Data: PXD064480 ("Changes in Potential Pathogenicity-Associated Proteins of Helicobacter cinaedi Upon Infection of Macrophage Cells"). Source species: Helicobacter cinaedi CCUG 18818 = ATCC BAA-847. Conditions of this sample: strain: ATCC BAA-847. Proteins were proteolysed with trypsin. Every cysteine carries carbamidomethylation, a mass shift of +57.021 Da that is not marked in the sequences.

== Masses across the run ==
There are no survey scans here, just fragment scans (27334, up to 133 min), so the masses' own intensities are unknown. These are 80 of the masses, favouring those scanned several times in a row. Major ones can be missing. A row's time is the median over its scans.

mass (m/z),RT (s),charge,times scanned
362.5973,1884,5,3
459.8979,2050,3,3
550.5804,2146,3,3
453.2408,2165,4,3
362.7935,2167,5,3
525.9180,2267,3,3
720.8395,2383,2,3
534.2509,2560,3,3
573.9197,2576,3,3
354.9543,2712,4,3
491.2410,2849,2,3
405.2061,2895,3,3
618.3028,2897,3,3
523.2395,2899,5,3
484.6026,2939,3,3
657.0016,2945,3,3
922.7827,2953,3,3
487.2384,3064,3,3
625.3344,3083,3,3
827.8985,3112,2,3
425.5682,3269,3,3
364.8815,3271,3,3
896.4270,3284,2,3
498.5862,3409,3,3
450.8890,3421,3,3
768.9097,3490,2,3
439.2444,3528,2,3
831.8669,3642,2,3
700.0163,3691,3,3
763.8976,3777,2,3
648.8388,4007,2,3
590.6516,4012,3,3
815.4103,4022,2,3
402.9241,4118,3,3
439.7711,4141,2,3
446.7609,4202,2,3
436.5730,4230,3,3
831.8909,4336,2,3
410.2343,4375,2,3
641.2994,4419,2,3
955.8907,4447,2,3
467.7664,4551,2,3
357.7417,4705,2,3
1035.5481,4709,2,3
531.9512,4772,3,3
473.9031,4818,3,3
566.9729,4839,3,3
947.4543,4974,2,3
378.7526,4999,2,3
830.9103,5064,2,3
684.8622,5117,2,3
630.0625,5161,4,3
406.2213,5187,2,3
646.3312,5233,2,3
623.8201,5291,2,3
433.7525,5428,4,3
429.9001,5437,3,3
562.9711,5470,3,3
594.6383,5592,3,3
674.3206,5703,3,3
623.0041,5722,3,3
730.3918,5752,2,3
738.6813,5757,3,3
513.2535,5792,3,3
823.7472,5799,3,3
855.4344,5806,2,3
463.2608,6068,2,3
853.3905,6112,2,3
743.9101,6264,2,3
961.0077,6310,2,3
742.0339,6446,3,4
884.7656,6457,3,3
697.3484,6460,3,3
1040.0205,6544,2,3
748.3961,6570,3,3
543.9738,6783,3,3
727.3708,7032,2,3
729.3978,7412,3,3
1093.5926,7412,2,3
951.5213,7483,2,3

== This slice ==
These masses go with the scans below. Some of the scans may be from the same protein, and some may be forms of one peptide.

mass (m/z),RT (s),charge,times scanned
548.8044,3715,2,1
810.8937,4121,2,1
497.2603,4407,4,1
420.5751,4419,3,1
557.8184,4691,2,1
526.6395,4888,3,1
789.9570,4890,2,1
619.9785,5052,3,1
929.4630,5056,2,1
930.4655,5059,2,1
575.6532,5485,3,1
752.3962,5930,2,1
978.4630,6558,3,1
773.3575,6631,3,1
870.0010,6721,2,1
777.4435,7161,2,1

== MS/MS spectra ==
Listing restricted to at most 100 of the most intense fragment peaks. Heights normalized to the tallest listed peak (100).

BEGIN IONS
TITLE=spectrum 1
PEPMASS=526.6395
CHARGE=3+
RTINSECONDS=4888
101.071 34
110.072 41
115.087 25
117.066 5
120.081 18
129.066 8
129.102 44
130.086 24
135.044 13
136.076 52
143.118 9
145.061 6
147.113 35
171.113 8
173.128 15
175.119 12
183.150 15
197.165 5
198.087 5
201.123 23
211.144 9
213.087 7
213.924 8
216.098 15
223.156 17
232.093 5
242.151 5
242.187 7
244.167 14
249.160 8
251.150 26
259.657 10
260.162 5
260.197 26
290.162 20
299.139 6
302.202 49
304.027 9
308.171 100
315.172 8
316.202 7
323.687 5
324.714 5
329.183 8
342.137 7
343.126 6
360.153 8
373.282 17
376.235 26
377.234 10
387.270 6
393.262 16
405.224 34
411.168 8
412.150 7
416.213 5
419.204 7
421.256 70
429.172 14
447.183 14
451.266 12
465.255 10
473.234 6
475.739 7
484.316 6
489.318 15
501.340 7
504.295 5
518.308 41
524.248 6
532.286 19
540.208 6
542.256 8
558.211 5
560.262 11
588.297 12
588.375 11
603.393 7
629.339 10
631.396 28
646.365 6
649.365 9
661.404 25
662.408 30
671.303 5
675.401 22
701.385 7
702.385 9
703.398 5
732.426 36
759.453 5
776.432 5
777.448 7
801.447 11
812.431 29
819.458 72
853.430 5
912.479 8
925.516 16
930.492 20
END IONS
Marked peaks: 147.113: y1 +K; 260.197: y2 +L; 373.282: y3 +I; 501.340: y4 +Q; 588.375: y5 +S; 675.401: y6 +S; 732.426: y7 +G; 819.458: y8 +S; 171.113: b2 +GI; 308.171: b3 +H; 421.256: b4 +I; 518.308: b5 +P; 259.657: b5++; 631.396: b6 +L; 316.202: b6++; 759.453: b7 +Q; 129.102: y1-H2O; 130.086: y1-NH3; 242.187: y2-H2O; 484.316: y4-NH3; 801.447: y8-H2O; 930.492: y9-NH3; 465.255: y9-H2O++; 290.162: b3-H2O; 143.118: a2; 393.262: a4; 232.093: internal SGS; 329.183: internal LQS; 360.153: internal QSGS; 416.213: internal SSQI; 101.071: immonium Q; 110.072: immonium H
Call: GIHIPLQSGSSQILK
Match confidence: 99%
Also possible: -
Source protein: tRNA-2-methylthio-N(6)-dimethylallyladenosine synthase (miaB, A0AAI8MQ55)

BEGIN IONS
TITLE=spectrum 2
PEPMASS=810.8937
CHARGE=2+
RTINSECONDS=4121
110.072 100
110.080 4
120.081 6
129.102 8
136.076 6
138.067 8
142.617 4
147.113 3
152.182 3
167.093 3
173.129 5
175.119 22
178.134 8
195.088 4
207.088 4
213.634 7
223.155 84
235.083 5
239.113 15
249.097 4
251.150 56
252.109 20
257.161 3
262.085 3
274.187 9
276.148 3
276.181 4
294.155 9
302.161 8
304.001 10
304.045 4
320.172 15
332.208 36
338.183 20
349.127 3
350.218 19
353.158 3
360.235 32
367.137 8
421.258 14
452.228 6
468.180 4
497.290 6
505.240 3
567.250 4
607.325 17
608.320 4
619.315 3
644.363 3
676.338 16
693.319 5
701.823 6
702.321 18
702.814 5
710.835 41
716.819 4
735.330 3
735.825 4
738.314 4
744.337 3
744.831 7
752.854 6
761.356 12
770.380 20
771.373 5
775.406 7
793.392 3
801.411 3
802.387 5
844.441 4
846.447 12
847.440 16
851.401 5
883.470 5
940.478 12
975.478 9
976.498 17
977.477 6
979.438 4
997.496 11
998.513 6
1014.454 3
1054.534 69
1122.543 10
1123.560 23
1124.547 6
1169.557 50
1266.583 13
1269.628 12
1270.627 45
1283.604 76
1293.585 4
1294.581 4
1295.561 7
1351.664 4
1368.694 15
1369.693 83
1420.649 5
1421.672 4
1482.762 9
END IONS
Marked peaks: 175.119: y1 +R; 274.187: y2 +V; 421.258: y3 +F; 607.325: y5 +GE; 770.380: y6 +Y; 883.470: y7 +L; 940.478: y8 +G; 997.496: y9 +G; 1054.534: y10 +G; 1169.557: y11 +D; 1283.604: y12 +N; 1420.649: y13 +H; 710.835: y13++; 761.356: y14++ +T; 338.183: b3 +VTH; 452.228: b4 +N; 567.250: b5 +D; 738.314: b8 +GGG; 851.401: b9 +L; 1014.454: b10 +Y; 257.161: y2-NH3; 1266.583: y12-NH3; 701.823: y13-H2O++; 702.321: y13-NH3++; 752.854: y14-NH3++; 320.172: b3-H2O; 173.129: a2; 802.387: p-NH3++; 239.113: internal TH; 252.109: internal HN; 353.158: internal THN; 367.137: internal HND; 468.180: internal THND; 110.072: immonium H; 120.081: immonium F; 136.076: immonium Y
Call: VTHNDGGGLYGEFVR
Match confidence: 99%
Also possible: -
Source protein: tRNA-2-methylthio-N(6)-dimethylallyladenosine synthase (miaB, A0AAI8MQ55)
Apparently also in the isolation window: HIVFFEAVGGSDKGR, 2+, precursor 809.92. Ions: 251.150: b2; 350.218: b3; 360.235: y3; 497.290: b4; 619.315: y6; 676.338: y7; 775.406: y8; 846.447: y9; 1269.628: y12; 1368.694: y13

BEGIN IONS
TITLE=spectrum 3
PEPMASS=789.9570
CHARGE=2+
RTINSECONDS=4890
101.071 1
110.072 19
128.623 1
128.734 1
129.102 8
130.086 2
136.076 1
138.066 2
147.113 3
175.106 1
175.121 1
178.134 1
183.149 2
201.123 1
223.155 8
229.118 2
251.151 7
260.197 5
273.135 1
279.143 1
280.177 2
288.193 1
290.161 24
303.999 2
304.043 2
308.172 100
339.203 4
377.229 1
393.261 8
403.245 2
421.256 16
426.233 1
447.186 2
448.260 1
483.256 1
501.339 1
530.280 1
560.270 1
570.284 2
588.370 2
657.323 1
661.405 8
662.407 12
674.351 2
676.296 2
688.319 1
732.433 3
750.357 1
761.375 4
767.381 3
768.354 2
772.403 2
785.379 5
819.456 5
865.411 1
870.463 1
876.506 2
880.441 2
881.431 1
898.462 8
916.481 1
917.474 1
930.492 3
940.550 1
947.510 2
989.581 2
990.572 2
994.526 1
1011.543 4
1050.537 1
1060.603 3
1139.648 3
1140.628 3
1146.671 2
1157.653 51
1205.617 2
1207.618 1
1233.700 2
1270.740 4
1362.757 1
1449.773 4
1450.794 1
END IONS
Marked peaks: 147.113: y1 +K; 260.197: y2 +L; 501.339: y4 +QI; 588.370: y5 +S; 732.433: y7 +GS; 819.456: y8 +S; 947.510: y9 +Q; 1060.603: y10 +L; 1157.653: y11 +P; 1270.740: y12 +I; 308.172: b3 +GIH; 421.256: b4 +I; 1205.617: b12; 129.102: y1-H2O; 130.086: y1-NH3; 930.492: y9-NH3; 1139.648: y11-H2O; 1140.628: y11-NH3; 290.161: b3-H2O; 403.245: b4-H2O; 530.280: b11-H2O++; 280.177: a3; 393.261: a4; 223.155: internal IH-CO; 251.151: internal IH; 339.203: internal PLQ; 426.233: internal PLQS; 483.256: internal PLQSG; 570.284: internal PLQSGS; 101.071: immonium Q; 110.072: immonium H
Call: GIHIPLQSGSSQILK picked at isotope +1
Match confidence: 99%
Also possible: -
Source protein: tRNA-2-methylthio-N(6)-dimethylallyladenosine synthase (miaB, A0AAI8MQ55)

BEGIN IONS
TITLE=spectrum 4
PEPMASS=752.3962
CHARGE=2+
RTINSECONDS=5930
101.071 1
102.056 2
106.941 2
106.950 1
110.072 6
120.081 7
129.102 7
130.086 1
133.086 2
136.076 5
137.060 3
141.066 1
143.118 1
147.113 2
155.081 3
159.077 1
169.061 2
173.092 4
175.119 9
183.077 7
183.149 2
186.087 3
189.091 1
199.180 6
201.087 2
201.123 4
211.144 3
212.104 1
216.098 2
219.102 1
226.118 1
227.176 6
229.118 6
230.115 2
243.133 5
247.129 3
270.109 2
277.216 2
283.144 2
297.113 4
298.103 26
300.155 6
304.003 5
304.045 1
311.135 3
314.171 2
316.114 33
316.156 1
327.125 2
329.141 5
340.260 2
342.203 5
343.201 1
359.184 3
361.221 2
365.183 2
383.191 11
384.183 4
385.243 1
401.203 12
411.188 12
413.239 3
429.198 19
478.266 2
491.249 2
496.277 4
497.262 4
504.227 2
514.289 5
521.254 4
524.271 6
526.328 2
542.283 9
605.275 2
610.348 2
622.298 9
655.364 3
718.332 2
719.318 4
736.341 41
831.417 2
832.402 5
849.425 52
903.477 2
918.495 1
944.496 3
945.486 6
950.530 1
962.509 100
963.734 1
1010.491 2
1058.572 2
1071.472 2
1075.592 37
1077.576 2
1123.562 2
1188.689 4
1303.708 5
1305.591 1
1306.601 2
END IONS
Marked peaks: 175.119: y1 +R; 361.221: y3 +SV; 521.254: y4 +C; 622.298: y5 +T; 736.341: y6 +N; 849.425: y7 +I; 962.509: y8 +L; 1075.592: y9 +I; 1303.708: y11 +DL; 201.087: b2 +EA; 316.114: b3 +D; 429.198: b4 +L; 542.283: b5 +I; 655.364: b6 +L; 504.227: y4-NH3; 605.275: y5-NH3; 718.332: y6-H2O; 719.318: y6-NH3; 831.417: y7-H2O; 832.402: y7-NH3; 944.496: y8-H2O; 945.486: y8-NH3; 1058.572: y9-NH3; 183.077: b2-H2O; 298.103: b3-H2O; 411.188: b4-H2O; 524.271: b5-H2O; 102.056: a1; 173.092: a2; 401.203: a4; 514.289: a5; 199.180: internal LI-CO; 201.123: internal DL-CO; 216.098: internal NT; 227.176: internal LI; 229.118: internal DL; 300.155: internal ADL; 340.260: internal LIL; 342.203: internal DLI; 413.239: internal ADLI
Call: EADLILINTCSVR
Match confidence: 99%
Also possible: -
Source protein: tRNA-2-methylthio-N(6)-dimethylallyladenosine synthase (miaB, A0AAI8MQ55)

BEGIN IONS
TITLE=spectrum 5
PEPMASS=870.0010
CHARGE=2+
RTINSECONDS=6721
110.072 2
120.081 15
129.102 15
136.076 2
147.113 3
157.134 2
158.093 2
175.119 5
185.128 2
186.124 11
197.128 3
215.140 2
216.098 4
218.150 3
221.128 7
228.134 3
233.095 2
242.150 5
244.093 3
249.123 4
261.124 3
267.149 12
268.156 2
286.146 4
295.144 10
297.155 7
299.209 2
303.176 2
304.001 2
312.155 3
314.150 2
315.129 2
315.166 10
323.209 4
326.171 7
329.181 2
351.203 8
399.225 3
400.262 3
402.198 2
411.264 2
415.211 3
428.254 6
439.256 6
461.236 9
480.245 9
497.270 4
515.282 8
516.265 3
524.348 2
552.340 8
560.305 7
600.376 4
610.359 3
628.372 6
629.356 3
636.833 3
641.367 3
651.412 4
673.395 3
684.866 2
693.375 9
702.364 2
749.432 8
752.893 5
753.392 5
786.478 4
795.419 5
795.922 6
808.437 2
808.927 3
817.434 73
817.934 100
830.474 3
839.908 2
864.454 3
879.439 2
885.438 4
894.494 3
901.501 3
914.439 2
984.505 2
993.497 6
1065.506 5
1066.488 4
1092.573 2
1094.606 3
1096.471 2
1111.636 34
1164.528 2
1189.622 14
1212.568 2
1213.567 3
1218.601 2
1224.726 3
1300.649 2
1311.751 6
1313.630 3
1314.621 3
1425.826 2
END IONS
Marked peaks: 147.113: y1 +K; 218.150: y2 +A; 461.236: y4 +NE; 560.305: y5 +V; 673.395: y6 +L; 786.478: y7 +L; 901.501: y8 +D; 1111.636: y10 +PI; 1224.726: y11 +I; 1311.751: y12 +S; 186.124: b2 +GK; 315.166: b3 +E; 428.254: b4 +I; 515.282: b5 +S; 628.372: b6 +I; 129.102: y1-H2O; 329.181: y3-H2O; 1094.606: y10-NH3; 297.155: b3-H2O; 497.270: b5-H2O; 610.359: b6-H2O; 600.376: a6; 315.129: internal NEA; 326.171: internal PID; 439.256: internal IPID; 552.340: internal PIDLL; 651.412: internal PIDLLV
Call: GKEISIPIDLLVNEAK
Match confidence: 99%
Also possible: -
Source protein: tRNA-2-methylthio-N(6)-dimethylallyladenosine synthase (miaB, A0AAI8MQ55)
Apparently also in the isolation window: FFMTFGESYLTHMK, 2+, precursor 869.90. Ions: 295.144: b2; 415.211: y3; 879.439: y7; 1065.506: y9; 1212.568: y10

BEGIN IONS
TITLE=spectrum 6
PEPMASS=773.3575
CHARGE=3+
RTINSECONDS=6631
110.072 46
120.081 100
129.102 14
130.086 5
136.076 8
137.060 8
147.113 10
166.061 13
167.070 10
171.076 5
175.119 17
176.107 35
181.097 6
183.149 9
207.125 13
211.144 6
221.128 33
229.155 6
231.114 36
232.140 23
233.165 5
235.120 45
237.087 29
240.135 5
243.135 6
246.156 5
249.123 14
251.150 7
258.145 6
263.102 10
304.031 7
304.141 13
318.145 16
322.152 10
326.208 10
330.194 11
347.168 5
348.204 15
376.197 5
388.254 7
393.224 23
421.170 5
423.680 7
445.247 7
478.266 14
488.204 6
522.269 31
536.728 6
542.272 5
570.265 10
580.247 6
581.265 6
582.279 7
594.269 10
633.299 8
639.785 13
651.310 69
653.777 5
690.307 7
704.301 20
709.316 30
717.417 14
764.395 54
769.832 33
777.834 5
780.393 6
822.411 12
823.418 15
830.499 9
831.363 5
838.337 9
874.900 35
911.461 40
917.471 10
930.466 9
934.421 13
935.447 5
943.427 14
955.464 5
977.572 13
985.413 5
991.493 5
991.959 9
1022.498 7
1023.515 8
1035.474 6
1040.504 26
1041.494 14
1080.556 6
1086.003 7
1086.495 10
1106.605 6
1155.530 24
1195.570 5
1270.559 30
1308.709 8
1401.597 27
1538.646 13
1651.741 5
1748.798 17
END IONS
Marked peaks: 175.119: y1 +R; 246.156: y2 +A; 393.224: y3 +F; 522.269: y4 +E; 651.310: y5 +E; 764.395: y6 +L; 911.461: y7 +F; 1040.504: y8 +E; 1155.530: y9 +D; 1270.559: y10 +D; 1401.597: y11 +M; 1538.646: y12 +H; 769.832: y12++; 1651.741: y13 +L; 1748.798: y14 +P; 874.900: y14++; 943.427: y15++ +H; 991.959: y16++ +P; 1035.474: y17++ +S; 1086.003: y18++ +T; 249.123: b2 +FT; 570.265: b5 +SPH; 917.471: b8 +PLH; 639.785: b11++ +MDD; 704.301: b12++ +E; 777.834: b13++ +F; 376.197: y3-NH3; 633.299: y5-H2O; 1022.498: y8-H2O; 934.421: y15-H2O++; 231.114: b2-H2O; 318.145: b3-H2O; 221.128: a2; 542.272: a5; 183.149: internal PL-CO; 207.125: internal PH-CO; 211.144: internal PL; 235.120: internal PH; 243.135: internal LE; 251.150: internal LH; 304.141: internal SPH-H2O; 322.152: internal SPH; 348.204: internal HPL; 594.269: internal PLHMD; 110.072: immonium H; 120.081: immonium F; 1086.495: y18++ 13C
Call: FTSPHPLHMDDEFLEEFAR
Match confidence: 99%
Also possible: -
Source protein: tRNA-2-methylthio-N(6)-dimethylallyladenosine synthase (miaB, A0AAI8MQ55)

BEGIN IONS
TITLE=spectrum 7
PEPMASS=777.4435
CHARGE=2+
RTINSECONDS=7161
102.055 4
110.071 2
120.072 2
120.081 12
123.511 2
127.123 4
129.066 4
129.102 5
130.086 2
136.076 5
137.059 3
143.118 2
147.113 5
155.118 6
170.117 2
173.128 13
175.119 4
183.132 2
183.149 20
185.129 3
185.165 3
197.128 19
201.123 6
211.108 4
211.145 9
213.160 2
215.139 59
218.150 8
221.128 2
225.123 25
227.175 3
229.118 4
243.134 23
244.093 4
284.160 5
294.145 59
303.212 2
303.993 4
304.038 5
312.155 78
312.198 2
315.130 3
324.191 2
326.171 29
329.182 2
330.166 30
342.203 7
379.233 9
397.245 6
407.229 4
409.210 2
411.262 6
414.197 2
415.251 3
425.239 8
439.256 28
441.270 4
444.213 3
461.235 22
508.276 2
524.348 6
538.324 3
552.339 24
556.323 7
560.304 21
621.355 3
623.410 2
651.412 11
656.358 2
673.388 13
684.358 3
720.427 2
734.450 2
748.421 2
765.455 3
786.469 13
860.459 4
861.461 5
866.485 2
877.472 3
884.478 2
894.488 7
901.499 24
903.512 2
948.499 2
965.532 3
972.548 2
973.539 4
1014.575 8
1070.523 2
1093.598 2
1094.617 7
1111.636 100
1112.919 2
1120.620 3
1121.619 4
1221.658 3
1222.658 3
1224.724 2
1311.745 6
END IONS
Against scan 5, this peptide measures about 185.12 Da lighter. Recurring here: scan 5's y4, y5, y6, y7, y8, y10, y11 and y12. Shifted by that mass: that scan's b4 to 243.134 (b2 here), b5 to 330.166 (b3 here).
Marked peaks: 147.113: y1 +K; 218.150: y2 +A; 461.235: y4 +NE; 560.304: y5 +V; 673.388: y6 +L; 786.469: y7 +L; 901.499: y8 +D; 1014.575: y9 +I; 1111.636: y10 +P; 556.323: y10++; 1224.724: y11 +I; 1311.745: y12 +S; 243.134: b2 +EI; 330.166: b3 +S; 129.102: y1-H2O; 130.086: y1-NH3; 201.123: y2-NH3; 329.182: y3-H2O; 444.213: y4-NH3; 656.358: y6-NH3; 884.478: y8-NH3; 1094.617: y10-NH3; 225.123: b2-H2O; 312.155: b3-H2O; 425.239: b4-H2O; 102.055: a1; 215.139: a2; 183.149: internal IP-CO; 185.165: internal LV-CO; 211.145: internal IP; 213.160: internal LV; 227.175: internal LL; 229.118: internal ID; 244.093: internal NE; 315.130: internal NEA; 326.171: internal PID; 342.203: internal IDL; 411.262: internal ISIP; 414.197: internal VNEA; 439.256: internal IPID; 441.270: internal DLLV; 552.339: internal PIDLL; 651.412: internal PIDLLV
Call: EISIPIDLLVNEAK
Match confidence: 99%
Also possible: -
Source protein: tRNA-2-methylthio-N(6)-dimethylallyladenosine synthase (miaB, A0AAI8MQ55)

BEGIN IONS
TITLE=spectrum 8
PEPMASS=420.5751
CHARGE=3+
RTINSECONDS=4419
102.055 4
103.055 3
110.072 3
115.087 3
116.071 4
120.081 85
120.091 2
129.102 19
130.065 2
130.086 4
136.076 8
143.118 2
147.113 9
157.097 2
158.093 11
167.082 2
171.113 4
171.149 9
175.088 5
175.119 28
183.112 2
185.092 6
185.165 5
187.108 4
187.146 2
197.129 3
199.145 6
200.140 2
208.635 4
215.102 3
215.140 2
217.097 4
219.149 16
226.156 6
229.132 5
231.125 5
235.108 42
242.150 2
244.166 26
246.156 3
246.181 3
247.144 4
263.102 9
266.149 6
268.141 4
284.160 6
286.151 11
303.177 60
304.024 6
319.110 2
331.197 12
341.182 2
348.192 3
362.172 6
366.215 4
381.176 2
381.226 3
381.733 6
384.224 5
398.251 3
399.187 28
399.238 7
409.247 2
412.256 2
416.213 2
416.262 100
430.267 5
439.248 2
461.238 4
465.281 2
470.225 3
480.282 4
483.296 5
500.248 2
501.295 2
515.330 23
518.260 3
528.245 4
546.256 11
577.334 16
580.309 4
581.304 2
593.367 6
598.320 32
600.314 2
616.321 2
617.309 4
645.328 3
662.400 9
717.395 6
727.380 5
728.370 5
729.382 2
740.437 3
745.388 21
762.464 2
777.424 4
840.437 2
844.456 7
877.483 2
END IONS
Marked peaks: 175.119: y1 +R; 246.156: y2 +A; 303.177: y3 +G; 416.262: y4 +L; 208.635: y4++; 515.330: y5 +V; 662.400: y6 +F; 777.424: y7 +D; 200.140: b2 +KA; 384.224: b4 +PS; 483.296: b5 +V; 242.150: b5++; 598.320: b6 +D; 745.388: b7 +F; 844.456: b8 +V; 158.093: y1-NH3; 229.132: y2-NH3; 286.151: y3-NH3; 398.251: y4-H2O; 399.238: y4-NH3; 183.112: b2-NH3; 366.215: b4-H2O; 465.281: b5-H2O; 580.309: b6-H2O; 727.380: b7-H2O; 717.395: a7; 143.118: internal LG-CO; 157.097: internal PS-CO; 167.082: internal PS-H2O; 171.113: internal LG; 185.092: internal PS; 187.108: internal SV; 215.102: internal VD; 235.108: internal DF-CO; 263.102: internal DF; 266.149: internal PSV-H2O; 284.160: internal PSV; 362.172: internal VDF; 399.187: internal PSVD; 461.238: internal VDFV; 546.256: internal PSVDF; 645.328: internal PSVDFV; 120.081: immonium F
Call: KAPSVDFVLGAR
Match confidence: 99%
Also possible: -
Source protein: tRNA-2-methylthio-N(6)-dimethylallyladenosine synthase (miaB, A0AAI8MQ55)
Apparently also in the isolation window: VFLAYVK, 2+, precursor 420.26. Ions: 147.113: y1; 246.181: y2; 247.144: b2; 409.247: y3; 480.282: y4; 593.367: y5; 740.437: y6

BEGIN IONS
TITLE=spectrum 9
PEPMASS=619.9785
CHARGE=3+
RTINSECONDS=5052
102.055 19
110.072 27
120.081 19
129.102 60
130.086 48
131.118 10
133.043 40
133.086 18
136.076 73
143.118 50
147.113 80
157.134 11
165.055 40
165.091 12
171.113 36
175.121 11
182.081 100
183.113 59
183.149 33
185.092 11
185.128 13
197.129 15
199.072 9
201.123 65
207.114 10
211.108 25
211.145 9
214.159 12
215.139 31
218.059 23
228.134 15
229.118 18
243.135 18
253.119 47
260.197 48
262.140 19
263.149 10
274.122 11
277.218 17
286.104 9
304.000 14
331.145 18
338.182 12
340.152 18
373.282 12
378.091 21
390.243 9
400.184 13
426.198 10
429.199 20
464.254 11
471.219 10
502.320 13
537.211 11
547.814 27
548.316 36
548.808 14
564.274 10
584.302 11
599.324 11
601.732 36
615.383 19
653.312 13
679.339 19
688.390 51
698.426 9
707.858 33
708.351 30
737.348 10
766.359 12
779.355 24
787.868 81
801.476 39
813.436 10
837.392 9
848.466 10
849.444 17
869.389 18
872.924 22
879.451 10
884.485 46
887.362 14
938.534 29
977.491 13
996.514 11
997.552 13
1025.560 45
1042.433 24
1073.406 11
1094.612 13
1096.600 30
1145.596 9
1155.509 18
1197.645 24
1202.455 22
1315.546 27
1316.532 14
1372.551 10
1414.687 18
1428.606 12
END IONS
Marked peaks: 147.113: y1 +K; 260.197: y2 +I; 373.282: y3 +I; 502.320: y4 +E; 688.390: y6 +GE; 801.476: y7 +L; 938.534: y8 +H; 1025.560: y9 +S; 1096.600: y10 +A; 548.808: y10++; 1197.645: y11 +T; 599.324: y11++; 679.339: y12++ +C; 1414.687: y13 +G; 707.858: y13++; 787.868: y14++ +C; 872.924: y16++ +GI; 171.113: b2 +IG; 129.102: y1-H2O; 130.086: y1-NH3; 779.355: y14-NH3++; 143.118: a2; 331.145: internal GIC; 338.182: internal SHL; 378.091: internal CGC; 429.199: internal LGEE; 102.055: immonium E; 110.072: immonium H; 133.043: immonium C(cam)
Call: IGICGCTASHLGEEIIK
Match confidence: 99%
Also possible: -
Source protein: tRNA-2-methylthio-N(6)-dimethylallyladenosine synthase (miaB, A0AAI8MQ55)

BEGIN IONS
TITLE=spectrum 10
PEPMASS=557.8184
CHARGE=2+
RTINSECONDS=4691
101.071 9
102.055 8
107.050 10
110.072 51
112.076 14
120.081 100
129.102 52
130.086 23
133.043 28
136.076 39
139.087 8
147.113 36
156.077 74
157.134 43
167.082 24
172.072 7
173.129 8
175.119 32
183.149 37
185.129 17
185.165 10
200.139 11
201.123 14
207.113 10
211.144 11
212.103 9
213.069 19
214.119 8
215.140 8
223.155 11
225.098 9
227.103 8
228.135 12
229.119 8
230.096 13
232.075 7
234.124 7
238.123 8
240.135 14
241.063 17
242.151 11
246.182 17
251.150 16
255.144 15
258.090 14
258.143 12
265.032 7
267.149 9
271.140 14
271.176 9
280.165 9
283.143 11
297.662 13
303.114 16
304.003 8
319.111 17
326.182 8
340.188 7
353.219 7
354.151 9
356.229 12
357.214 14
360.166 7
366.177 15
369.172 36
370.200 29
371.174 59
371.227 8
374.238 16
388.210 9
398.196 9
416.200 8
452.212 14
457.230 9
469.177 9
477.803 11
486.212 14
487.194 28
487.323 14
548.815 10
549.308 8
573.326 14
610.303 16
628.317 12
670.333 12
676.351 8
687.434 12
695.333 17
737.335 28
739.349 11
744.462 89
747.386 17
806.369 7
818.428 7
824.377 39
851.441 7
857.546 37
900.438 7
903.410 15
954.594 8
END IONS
Marked peaks: 147.113: y1 +K; 246.182: y2 +V; 374.238: y3 +Q; 487.323: y4 +I; 687.434: y6 +SI; 744.462: y7 +G; 857.546: y8 +I; 954.594: y9 +P; 477.803: y9++; 258.090: b2 +CP; 371.174: b3 +I; 628.317: b6 +GSI; 129.102: y1-H2O; 130.086: y1-NH3; 356.229: y3-H2O; 357.214: y3-NH3; 610.303: b6-H2O; 851.441: b8-H2O; 133.043: a1; 230.096: a2; 548.815: p-H2O++; 549.308: p-NH3++; 240.135: internal IGS-H2O; 258.143: internal IGS; 371.227: internal IGSI; 101.071: immonium Q
Call: CPIGSIIQVK
Match confidence: 99%
Also possible: -
Source protein: tRNA-2-methylthio-N(6)-dimethylallyladenosine synthase (miaB, A0AAI8MQ55)

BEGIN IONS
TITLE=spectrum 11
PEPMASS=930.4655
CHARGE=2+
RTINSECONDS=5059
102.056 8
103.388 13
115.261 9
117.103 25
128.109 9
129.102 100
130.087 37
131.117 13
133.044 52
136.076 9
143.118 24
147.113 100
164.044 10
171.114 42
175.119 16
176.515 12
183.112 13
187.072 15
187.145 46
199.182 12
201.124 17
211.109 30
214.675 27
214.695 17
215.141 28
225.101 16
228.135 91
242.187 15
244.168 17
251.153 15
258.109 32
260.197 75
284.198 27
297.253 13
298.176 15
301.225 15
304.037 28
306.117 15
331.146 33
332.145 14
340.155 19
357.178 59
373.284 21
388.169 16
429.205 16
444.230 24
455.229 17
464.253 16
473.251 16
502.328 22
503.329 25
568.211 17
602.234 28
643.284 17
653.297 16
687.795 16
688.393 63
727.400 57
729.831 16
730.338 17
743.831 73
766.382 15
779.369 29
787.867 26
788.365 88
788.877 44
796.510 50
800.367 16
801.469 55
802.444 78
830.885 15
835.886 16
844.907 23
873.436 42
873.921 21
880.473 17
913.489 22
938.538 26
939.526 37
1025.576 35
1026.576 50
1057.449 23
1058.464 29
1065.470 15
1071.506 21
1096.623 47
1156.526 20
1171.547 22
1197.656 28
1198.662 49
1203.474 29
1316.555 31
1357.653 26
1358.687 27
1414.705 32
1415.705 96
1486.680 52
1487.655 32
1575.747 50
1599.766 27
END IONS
Marked peaks: 147.113: y1 +K; 260.197: y2 +I; 373.284: y3 +I; 502.328: y4 +E; 688.393: y6 +GE; 801.469: y7 +L; 938.538: y8 +H; 1025.576: y9 +S; 1096.623: y10 +A; 1197.656: y11 +T; 1414.705: y13 +GC; 787.867: y14++ +C; 171.114: b2 +IG; 284.198: b3 +I; 444.230: b4 +C; 1057.449: b10; 129.102: y1-H2O; 130.087: y1-NH3; 242.187: y2-H2O; 779.369: y14-NH3++; 835.886: y15-NH3++; 643.284: b6-H2O; 143.118: a2; 331.146: internal GIC; 388.169: internal GICG; 102.056: immonium E; 133.044: immonium C(cam); 503.329: y4 13C; 788.365: y14++ 13C; 1026.576: y9 13C; 1198.662: y11 13C; 1415.705: y13 13C
Call: IGICGCTASHLGEEIIK picked at isotope +2
Match confidence: 99%
Also possible: -
Source protein: tRNA-2-methylthio-N(6)-dimethylallyladenosine synthase (miaB, A0AAI8MQ55)

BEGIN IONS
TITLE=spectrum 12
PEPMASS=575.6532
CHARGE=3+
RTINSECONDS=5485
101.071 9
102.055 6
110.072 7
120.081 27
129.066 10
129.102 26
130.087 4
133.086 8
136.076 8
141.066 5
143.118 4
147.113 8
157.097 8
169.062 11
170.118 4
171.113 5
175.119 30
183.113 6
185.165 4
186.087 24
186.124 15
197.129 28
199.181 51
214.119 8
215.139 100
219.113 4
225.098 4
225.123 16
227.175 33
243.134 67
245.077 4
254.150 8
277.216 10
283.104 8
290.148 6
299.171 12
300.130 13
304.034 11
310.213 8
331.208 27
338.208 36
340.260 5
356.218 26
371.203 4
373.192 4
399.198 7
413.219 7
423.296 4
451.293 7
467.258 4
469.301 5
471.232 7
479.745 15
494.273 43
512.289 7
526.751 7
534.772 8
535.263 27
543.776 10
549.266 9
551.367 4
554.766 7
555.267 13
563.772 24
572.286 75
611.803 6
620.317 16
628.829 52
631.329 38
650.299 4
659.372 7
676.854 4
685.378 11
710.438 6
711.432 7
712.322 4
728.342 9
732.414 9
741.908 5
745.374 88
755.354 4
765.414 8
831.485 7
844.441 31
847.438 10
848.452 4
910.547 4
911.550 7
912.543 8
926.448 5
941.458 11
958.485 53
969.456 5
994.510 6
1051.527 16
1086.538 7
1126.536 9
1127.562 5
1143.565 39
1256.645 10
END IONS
Marked peaks: 175.119: y1 +R; 331.208: y3 +GV; 494.273: y4 +Y; 631.329: y5 +H; 745.374: y6 +N; 373.192: y6++; 844.441: y7 +V; 958.485: y8 +N; 479.745: y8++; 1086.538: y9 +Q; 543.776: y9++; 1143.565: y10 +G; 572.286: y10++; 1256.645: y11 +L; 628.829: y11++; 741.908: y13++ +LL; 243.134: b2 +EL; 356.218: b3 +L; 469.301: b4 +L; 728.342: y6-NH3; 941.458: y8-NH3; 471.232: y8-NH3++; 535.263: y9-NH3++; 1126.536: y10-NH3; 563.772: y10-NH3++; 620.317: y11-NH3++; 676.854: y12-NH3++; 225.123: b2-H2O; 338.208: b3-H2O; 451.293: b4-H2O; 102.055: a1; 215.139: a2; 143.118: internal LG-CO; 171.113: internal LG; 186.087: internal GQ; 186.124: internal NV-CO; 199.181: internal LL-CO; 214.119: internal NV; 227.175: internal LL; 299.171: internal LGQ; 300.130: internal GQN; 340.260: internal LLL; 399.198: internal GQNV; 101.071: immonium Q; 110.072: immonium H; 136.076: immonium Y
Call: ELLLLGQNVNHYGVR
Match confidence: 99%
Also possible: -
Source protein: tRNA-2-methylthio-N(6)-dimethylallyladenosine synthase (miaB, A0AAI8MQ55)
Apparently also in the isolation window: VGFDTELELK, 2+, precursor 575.80. Ions: 147.113: y1; 157.097: b2; 732.414: y6; 847.438: y7; 994.510: y8; 1051.527: y9

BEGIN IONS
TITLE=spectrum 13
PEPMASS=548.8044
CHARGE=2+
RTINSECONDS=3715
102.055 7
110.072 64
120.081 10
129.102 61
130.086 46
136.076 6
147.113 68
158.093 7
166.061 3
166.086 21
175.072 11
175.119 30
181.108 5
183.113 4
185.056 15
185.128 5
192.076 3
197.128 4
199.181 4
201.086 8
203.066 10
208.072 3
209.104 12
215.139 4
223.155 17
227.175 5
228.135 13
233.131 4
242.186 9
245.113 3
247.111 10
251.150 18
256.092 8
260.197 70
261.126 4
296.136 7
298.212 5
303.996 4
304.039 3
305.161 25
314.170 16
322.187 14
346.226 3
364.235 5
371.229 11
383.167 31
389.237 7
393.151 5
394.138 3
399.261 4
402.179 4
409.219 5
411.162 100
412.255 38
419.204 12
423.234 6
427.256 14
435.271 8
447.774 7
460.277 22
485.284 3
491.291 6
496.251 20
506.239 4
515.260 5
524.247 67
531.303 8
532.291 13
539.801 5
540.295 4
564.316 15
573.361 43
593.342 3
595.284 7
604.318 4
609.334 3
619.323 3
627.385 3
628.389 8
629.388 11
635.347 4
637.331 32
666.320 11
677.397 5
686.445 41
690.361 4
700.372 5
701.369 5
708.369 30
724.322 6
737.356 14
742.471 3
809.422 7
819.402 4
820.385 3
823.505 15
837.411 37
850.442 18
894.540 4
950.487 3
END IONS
Marked peaks: 147.113: y1 +K; 260.197: y2 +L; 389.237: y3 +E; 460.277: y4 +A; 573.361: y5 +I; 686.445: y6 +I; 823.505: y7 +H; 412.255: y7++; 894.540: y8 +A; 447.774: y8++; 491.291: y9++ +S; 203.066: b2 +DS; 411.162: b4 +AH; 524.247: b5 +I; 637.331: b6 +I; 708.369: b7 +A; 837.411: b8 +E; 419.204: b8++; 950.487: b9 +L; 129.102: y1-H2O; 130.086: y1-NH3; 242.186: y2-H2O; 371.229: y3-H2O; 185.056: b2-H2O; 256.092: b3-H2O; 393.151: b4-H2O; 506.239: b5-H2O; 619.323: b6-H2O; 690.361: b7-H2O; 819.402: b8-H2O; 175.072: a2; 383.167: a4; 496.251: a5; 609.334: a6; 539.801: p-H2O++; 540.295: p-NH3++; 181.108: internal AH-CO; 185.128: internal IA; 199.181: internal II-CO; 201.086: internal AE; 209.104: internal AH; 223.155: internal HI-CO; 227.175: internal II; 251.150: internal HI; 296.136: internal SAH; 298.212: internal IIA; 314.170: internal IAE; 322.187: internal AHI; 364.235: internal HII; 409.219: internal SAHI; 427.256: internal IIAE; 435.271: internal AHII; 102.055: immonium E; 110.072: immonium H
Call: DSAHIIAELK
Match confidence: 99%
Also possible: -
Source protein: tRNA-2-methylthio-N(6)-dimethylallyladenosine synthase (miaB, A0AAI8MQ55)

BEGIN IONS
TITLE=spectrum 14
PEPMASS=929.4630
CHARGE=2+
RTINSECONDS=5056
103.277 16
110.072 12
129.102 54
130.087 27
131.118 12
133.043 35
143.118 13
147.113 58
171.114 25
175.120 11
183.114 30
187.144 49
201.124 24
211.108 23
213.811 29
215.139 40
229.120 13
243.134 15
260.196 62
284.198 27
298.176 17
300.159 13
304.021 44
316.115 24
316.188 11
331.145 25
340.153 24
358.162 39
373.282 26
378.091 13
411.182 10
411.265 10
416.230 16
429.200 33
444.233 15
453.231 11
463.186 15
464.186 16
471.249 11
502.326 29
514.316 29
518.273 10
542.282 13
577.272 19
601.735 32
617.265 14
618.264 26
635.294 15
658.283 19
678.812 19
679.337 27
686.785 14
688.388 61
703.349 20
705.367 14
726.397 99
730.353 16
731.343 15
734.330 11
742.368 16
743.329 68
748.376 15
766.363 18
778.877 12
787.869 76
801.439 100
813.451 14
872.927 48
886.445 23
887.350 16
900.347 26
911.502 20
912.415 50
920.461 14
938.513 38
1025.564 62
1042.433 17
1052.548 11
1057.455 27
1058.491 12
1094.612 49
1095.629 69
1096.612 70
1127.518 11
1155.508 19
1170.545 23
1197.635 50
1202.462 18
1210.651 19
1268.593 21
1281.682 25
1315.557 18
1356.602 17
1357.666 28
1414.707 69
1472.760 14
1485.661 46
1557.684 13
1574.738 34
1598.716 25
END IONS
The same neutral mass as scan 9, in a different charge state and at about the same time. Shared peaks include that scan's y8, y9, y10, y11, y12++, y13, y14++ and y16++.
Marked peaks: 147.113: y1 +K; 260.196: y2 +I; 373.282: y3 +I; 502.326: y4 +E; 688.388: y6 +GE; 938.513: y8 +HL; 1025.564: y9 +S; 1096.612: y10 +A; 1197.635: y11 +T; 1357.666: y12 +C; 679.337: y12++; 1414.707: y13 +G; 1574.738: y14 +C; 787.869: y14++; 872.927: y16++ +GI; 171.114: b2 +IG; 284.198: b3 +I; 444.233: b4 +C; 1057.455: b10; 1170.545: b11 +L; 1356.602: b13 +GE; 678.812: b13++; 1485.661: b14 +E; 743.329: b14++; 1598.716: b15 +I; 129.102: y1-H2O; 130.087: y1-NH3; 1557.684: y14-NH3; 778.877: y14-H2O++; 734.330: b14-H2O++; 143.118: a2; 416.230: a4; 920.461: p-H2O++; 215.139: internal EI-CO; 243.134: internal EI; 300.159: internal LGE; 316.115: internal GEE; 331.145: internal GIC; 378.091: internal CGC; 429.200: internal LGEE; 110.072: immonium H; 133.043: immonium C(cam)
Call: IGICGCTASHLGEEIIK
Match confidence: 99%
Also possible: -
Source protein: tRNA-2-methylthio-N(6)-dimethylallyladenosine synthase (miaB, A0AAI8MQ55)

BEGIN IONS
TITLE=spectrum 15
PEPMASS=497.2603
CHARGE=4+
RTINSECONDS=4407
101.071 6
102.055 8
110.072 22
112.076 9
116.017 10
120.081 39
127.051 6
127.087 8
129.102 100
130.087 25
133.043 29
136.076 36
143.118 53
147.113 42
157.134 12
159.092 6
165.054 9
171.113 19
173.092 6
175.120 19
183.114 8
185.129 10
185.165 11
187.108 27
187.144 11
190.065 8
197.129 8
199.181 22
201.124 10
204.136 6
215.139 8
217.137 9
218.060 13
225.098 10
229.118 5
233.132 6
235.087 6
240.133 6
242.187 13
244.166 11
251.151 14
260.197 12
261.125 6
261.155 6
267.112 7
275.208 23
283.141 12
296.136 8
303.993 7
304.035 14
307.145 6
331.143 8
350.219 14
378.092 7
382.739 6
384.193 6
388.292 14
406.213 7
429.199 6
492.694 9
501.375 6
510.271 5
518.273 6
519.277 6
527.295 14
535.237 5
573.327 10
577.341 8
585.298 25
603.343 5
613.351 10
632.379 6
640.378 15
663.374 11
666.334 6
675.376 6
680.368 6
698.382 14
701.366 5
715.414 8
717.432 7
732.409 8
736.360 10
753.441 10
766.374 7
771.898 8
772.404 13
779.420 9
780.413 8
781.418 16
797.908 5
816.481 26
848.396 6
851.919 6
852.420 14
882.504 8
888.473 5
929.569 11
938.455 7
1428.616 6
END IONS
Relative to scan 9, the neutral mass is about 128.10 Da heavier. Shared peaks include scan 9's b2 and y1. Moved by the same mass, divided by the ion's charge: scan 9's y2 to 388.292 (y3 here), y3 to 501.375 (y4 here), y6 to 816.481 (y7 here), y7 to 929.569 (y8 here), y11++ to 663.374 (y12++ here).
Marked peaks: 147.113: y1 +K; 275.208: y2 +K; 388.292: y3 +I; 501.375: y4 +I; 816.481: y7 +GEE; 929.569: y8 +L; 663.374: y12++; 771.898: y14++ +GC; 851.919: y15++ +C; 171.113: b2 +IG; 129.102: y1-H2O; 130.087: y1-NH3; 143.118: a2; 296.136: internal ASH; 331.143: internal GIC; 378.092: internal CGC; 429.199: internal LGEE; 102.055: immonium E; 110.072: immonium H; 133.043: immonium C(cam); 772.404: y14++ 13C
Call: IGICGCTASHLGEEIIKK
Match confidence: 99%
Also possible: -
Source protein: tRNA-2-methylthio-N(6)-dimethylallyladenosine synthase (miaB, A0AAI8MQ55)

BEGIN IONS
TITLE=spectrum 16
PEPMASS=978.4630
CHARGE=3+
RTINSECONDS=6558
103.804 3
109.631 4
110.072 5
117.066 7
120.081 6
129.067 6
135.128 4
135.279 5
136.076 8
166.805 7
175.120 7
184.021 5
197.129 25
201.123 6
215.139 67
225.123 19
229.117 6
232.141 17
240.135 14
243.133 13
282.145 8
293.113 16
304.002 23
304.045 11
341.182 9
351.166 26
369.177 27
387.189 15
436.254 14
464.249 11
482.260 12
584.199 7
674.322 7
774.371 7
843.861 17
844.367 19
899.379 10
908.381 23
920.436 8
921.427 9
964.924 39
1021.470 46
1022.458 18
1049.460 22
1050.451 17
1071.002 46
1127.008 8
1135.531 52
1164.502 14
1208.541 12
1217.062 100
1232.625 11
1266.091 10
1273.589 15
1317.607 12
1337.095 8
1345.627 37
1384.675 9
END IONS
Marked peaks: 175.120: y1 +R; 232.141: y2 +G; 920.436: y8; 1049.460: y9 +E; 1164.502: y10 +D; 843.861: y14++; 908.381: y15++ +E; 964.924: y16++ +I; 1021.470: y17++ +L; 1071.002: y18++ +V; 1135.531: y19++ +E; 1217.062: y20++ +Y; 1273.589: y21++ +I; 1345.627: y23++ +GS; 243.133: b2 +EI; 387.189: b4 +GS; 899.379: y15-H2O++; 1127.008: y19-NH3++; 1208.541: y20-NH3++; 1337.095: y23-NH3++; 225.123: b2-H2O; 282.145: b3-H2O; 369.177: b4-H2O; 482.260: b5-H2O; 774.371: b7-H2O; 215.139: a2; 201.123: internal SI; 229.117: internal EV; 293.113: internal YE; 110.072: immonium H; 136.076: immonium Y; 844.367: y14++ 13C
Call: EIGSIYEVLIENHRDDEGQTWSEGR picked at isotope +1
Match confidence: 99%
Also possible: -
Source protein: tRNA-2-methylthio-N(6)-dimethylallyladenosine synthase (miaB, A0AAI8MQ55)

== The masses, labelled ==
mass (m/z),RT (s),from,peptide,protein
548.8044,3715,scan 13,DSAHIIAELK,miaB
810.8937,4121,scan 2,VTHNDGGGLYGEFVR,miaB
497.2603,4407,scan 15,IGICGCTASHLGEEIIKK,miaB
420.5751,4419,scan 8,KAPSVDFVLGAR,miaB
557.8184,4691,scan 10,CPIGSIIQVK,miaB
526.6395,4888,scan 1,GIHIPLQSGSSQILK,miaB
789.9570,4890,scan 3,GIHIPLQSGSSQILK picked at isotope +1,miaB
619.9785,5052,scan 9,IGICGCTASHLGEEIIK,miaB
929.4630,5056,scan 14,IGICGCTASHLGEEIIK,miaB
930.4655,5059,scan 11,IGICGCTASHLGEEIIK picked at isotope +2,miaB
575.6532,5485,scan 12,ELLLLGQNVNHYGVR,miaB
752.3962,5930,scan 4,EADLILINTCSVR,miaB
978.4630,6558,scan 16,EIGSIYEVLIENHRDDEGQTWSEGR picked at isotope +1,miaB
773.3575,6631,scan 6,FTSPHPLHMDDEFLEEFAR,miaB
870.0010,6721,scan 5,GKEISIPIDLLVNEAK,miaB
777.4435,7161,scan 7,EISIPIDLLVNEAK,miaB

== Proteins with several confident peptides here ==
- Scans 1, 2, 3, 4, 5, 6, 7, 8, 9, 10, 11, 12, 13, 14, 15 and 16: 13 peptides of tRNA-2-methylthio-N(6)-dimethylallyladenosine synthase (miaB, A0AAI8MQ55). These scans cover residues 16-25, 38-50, 74-102, 162-177, 186-200, 228-246, 253-267, 374-398 and 412-436 of its 452 residues.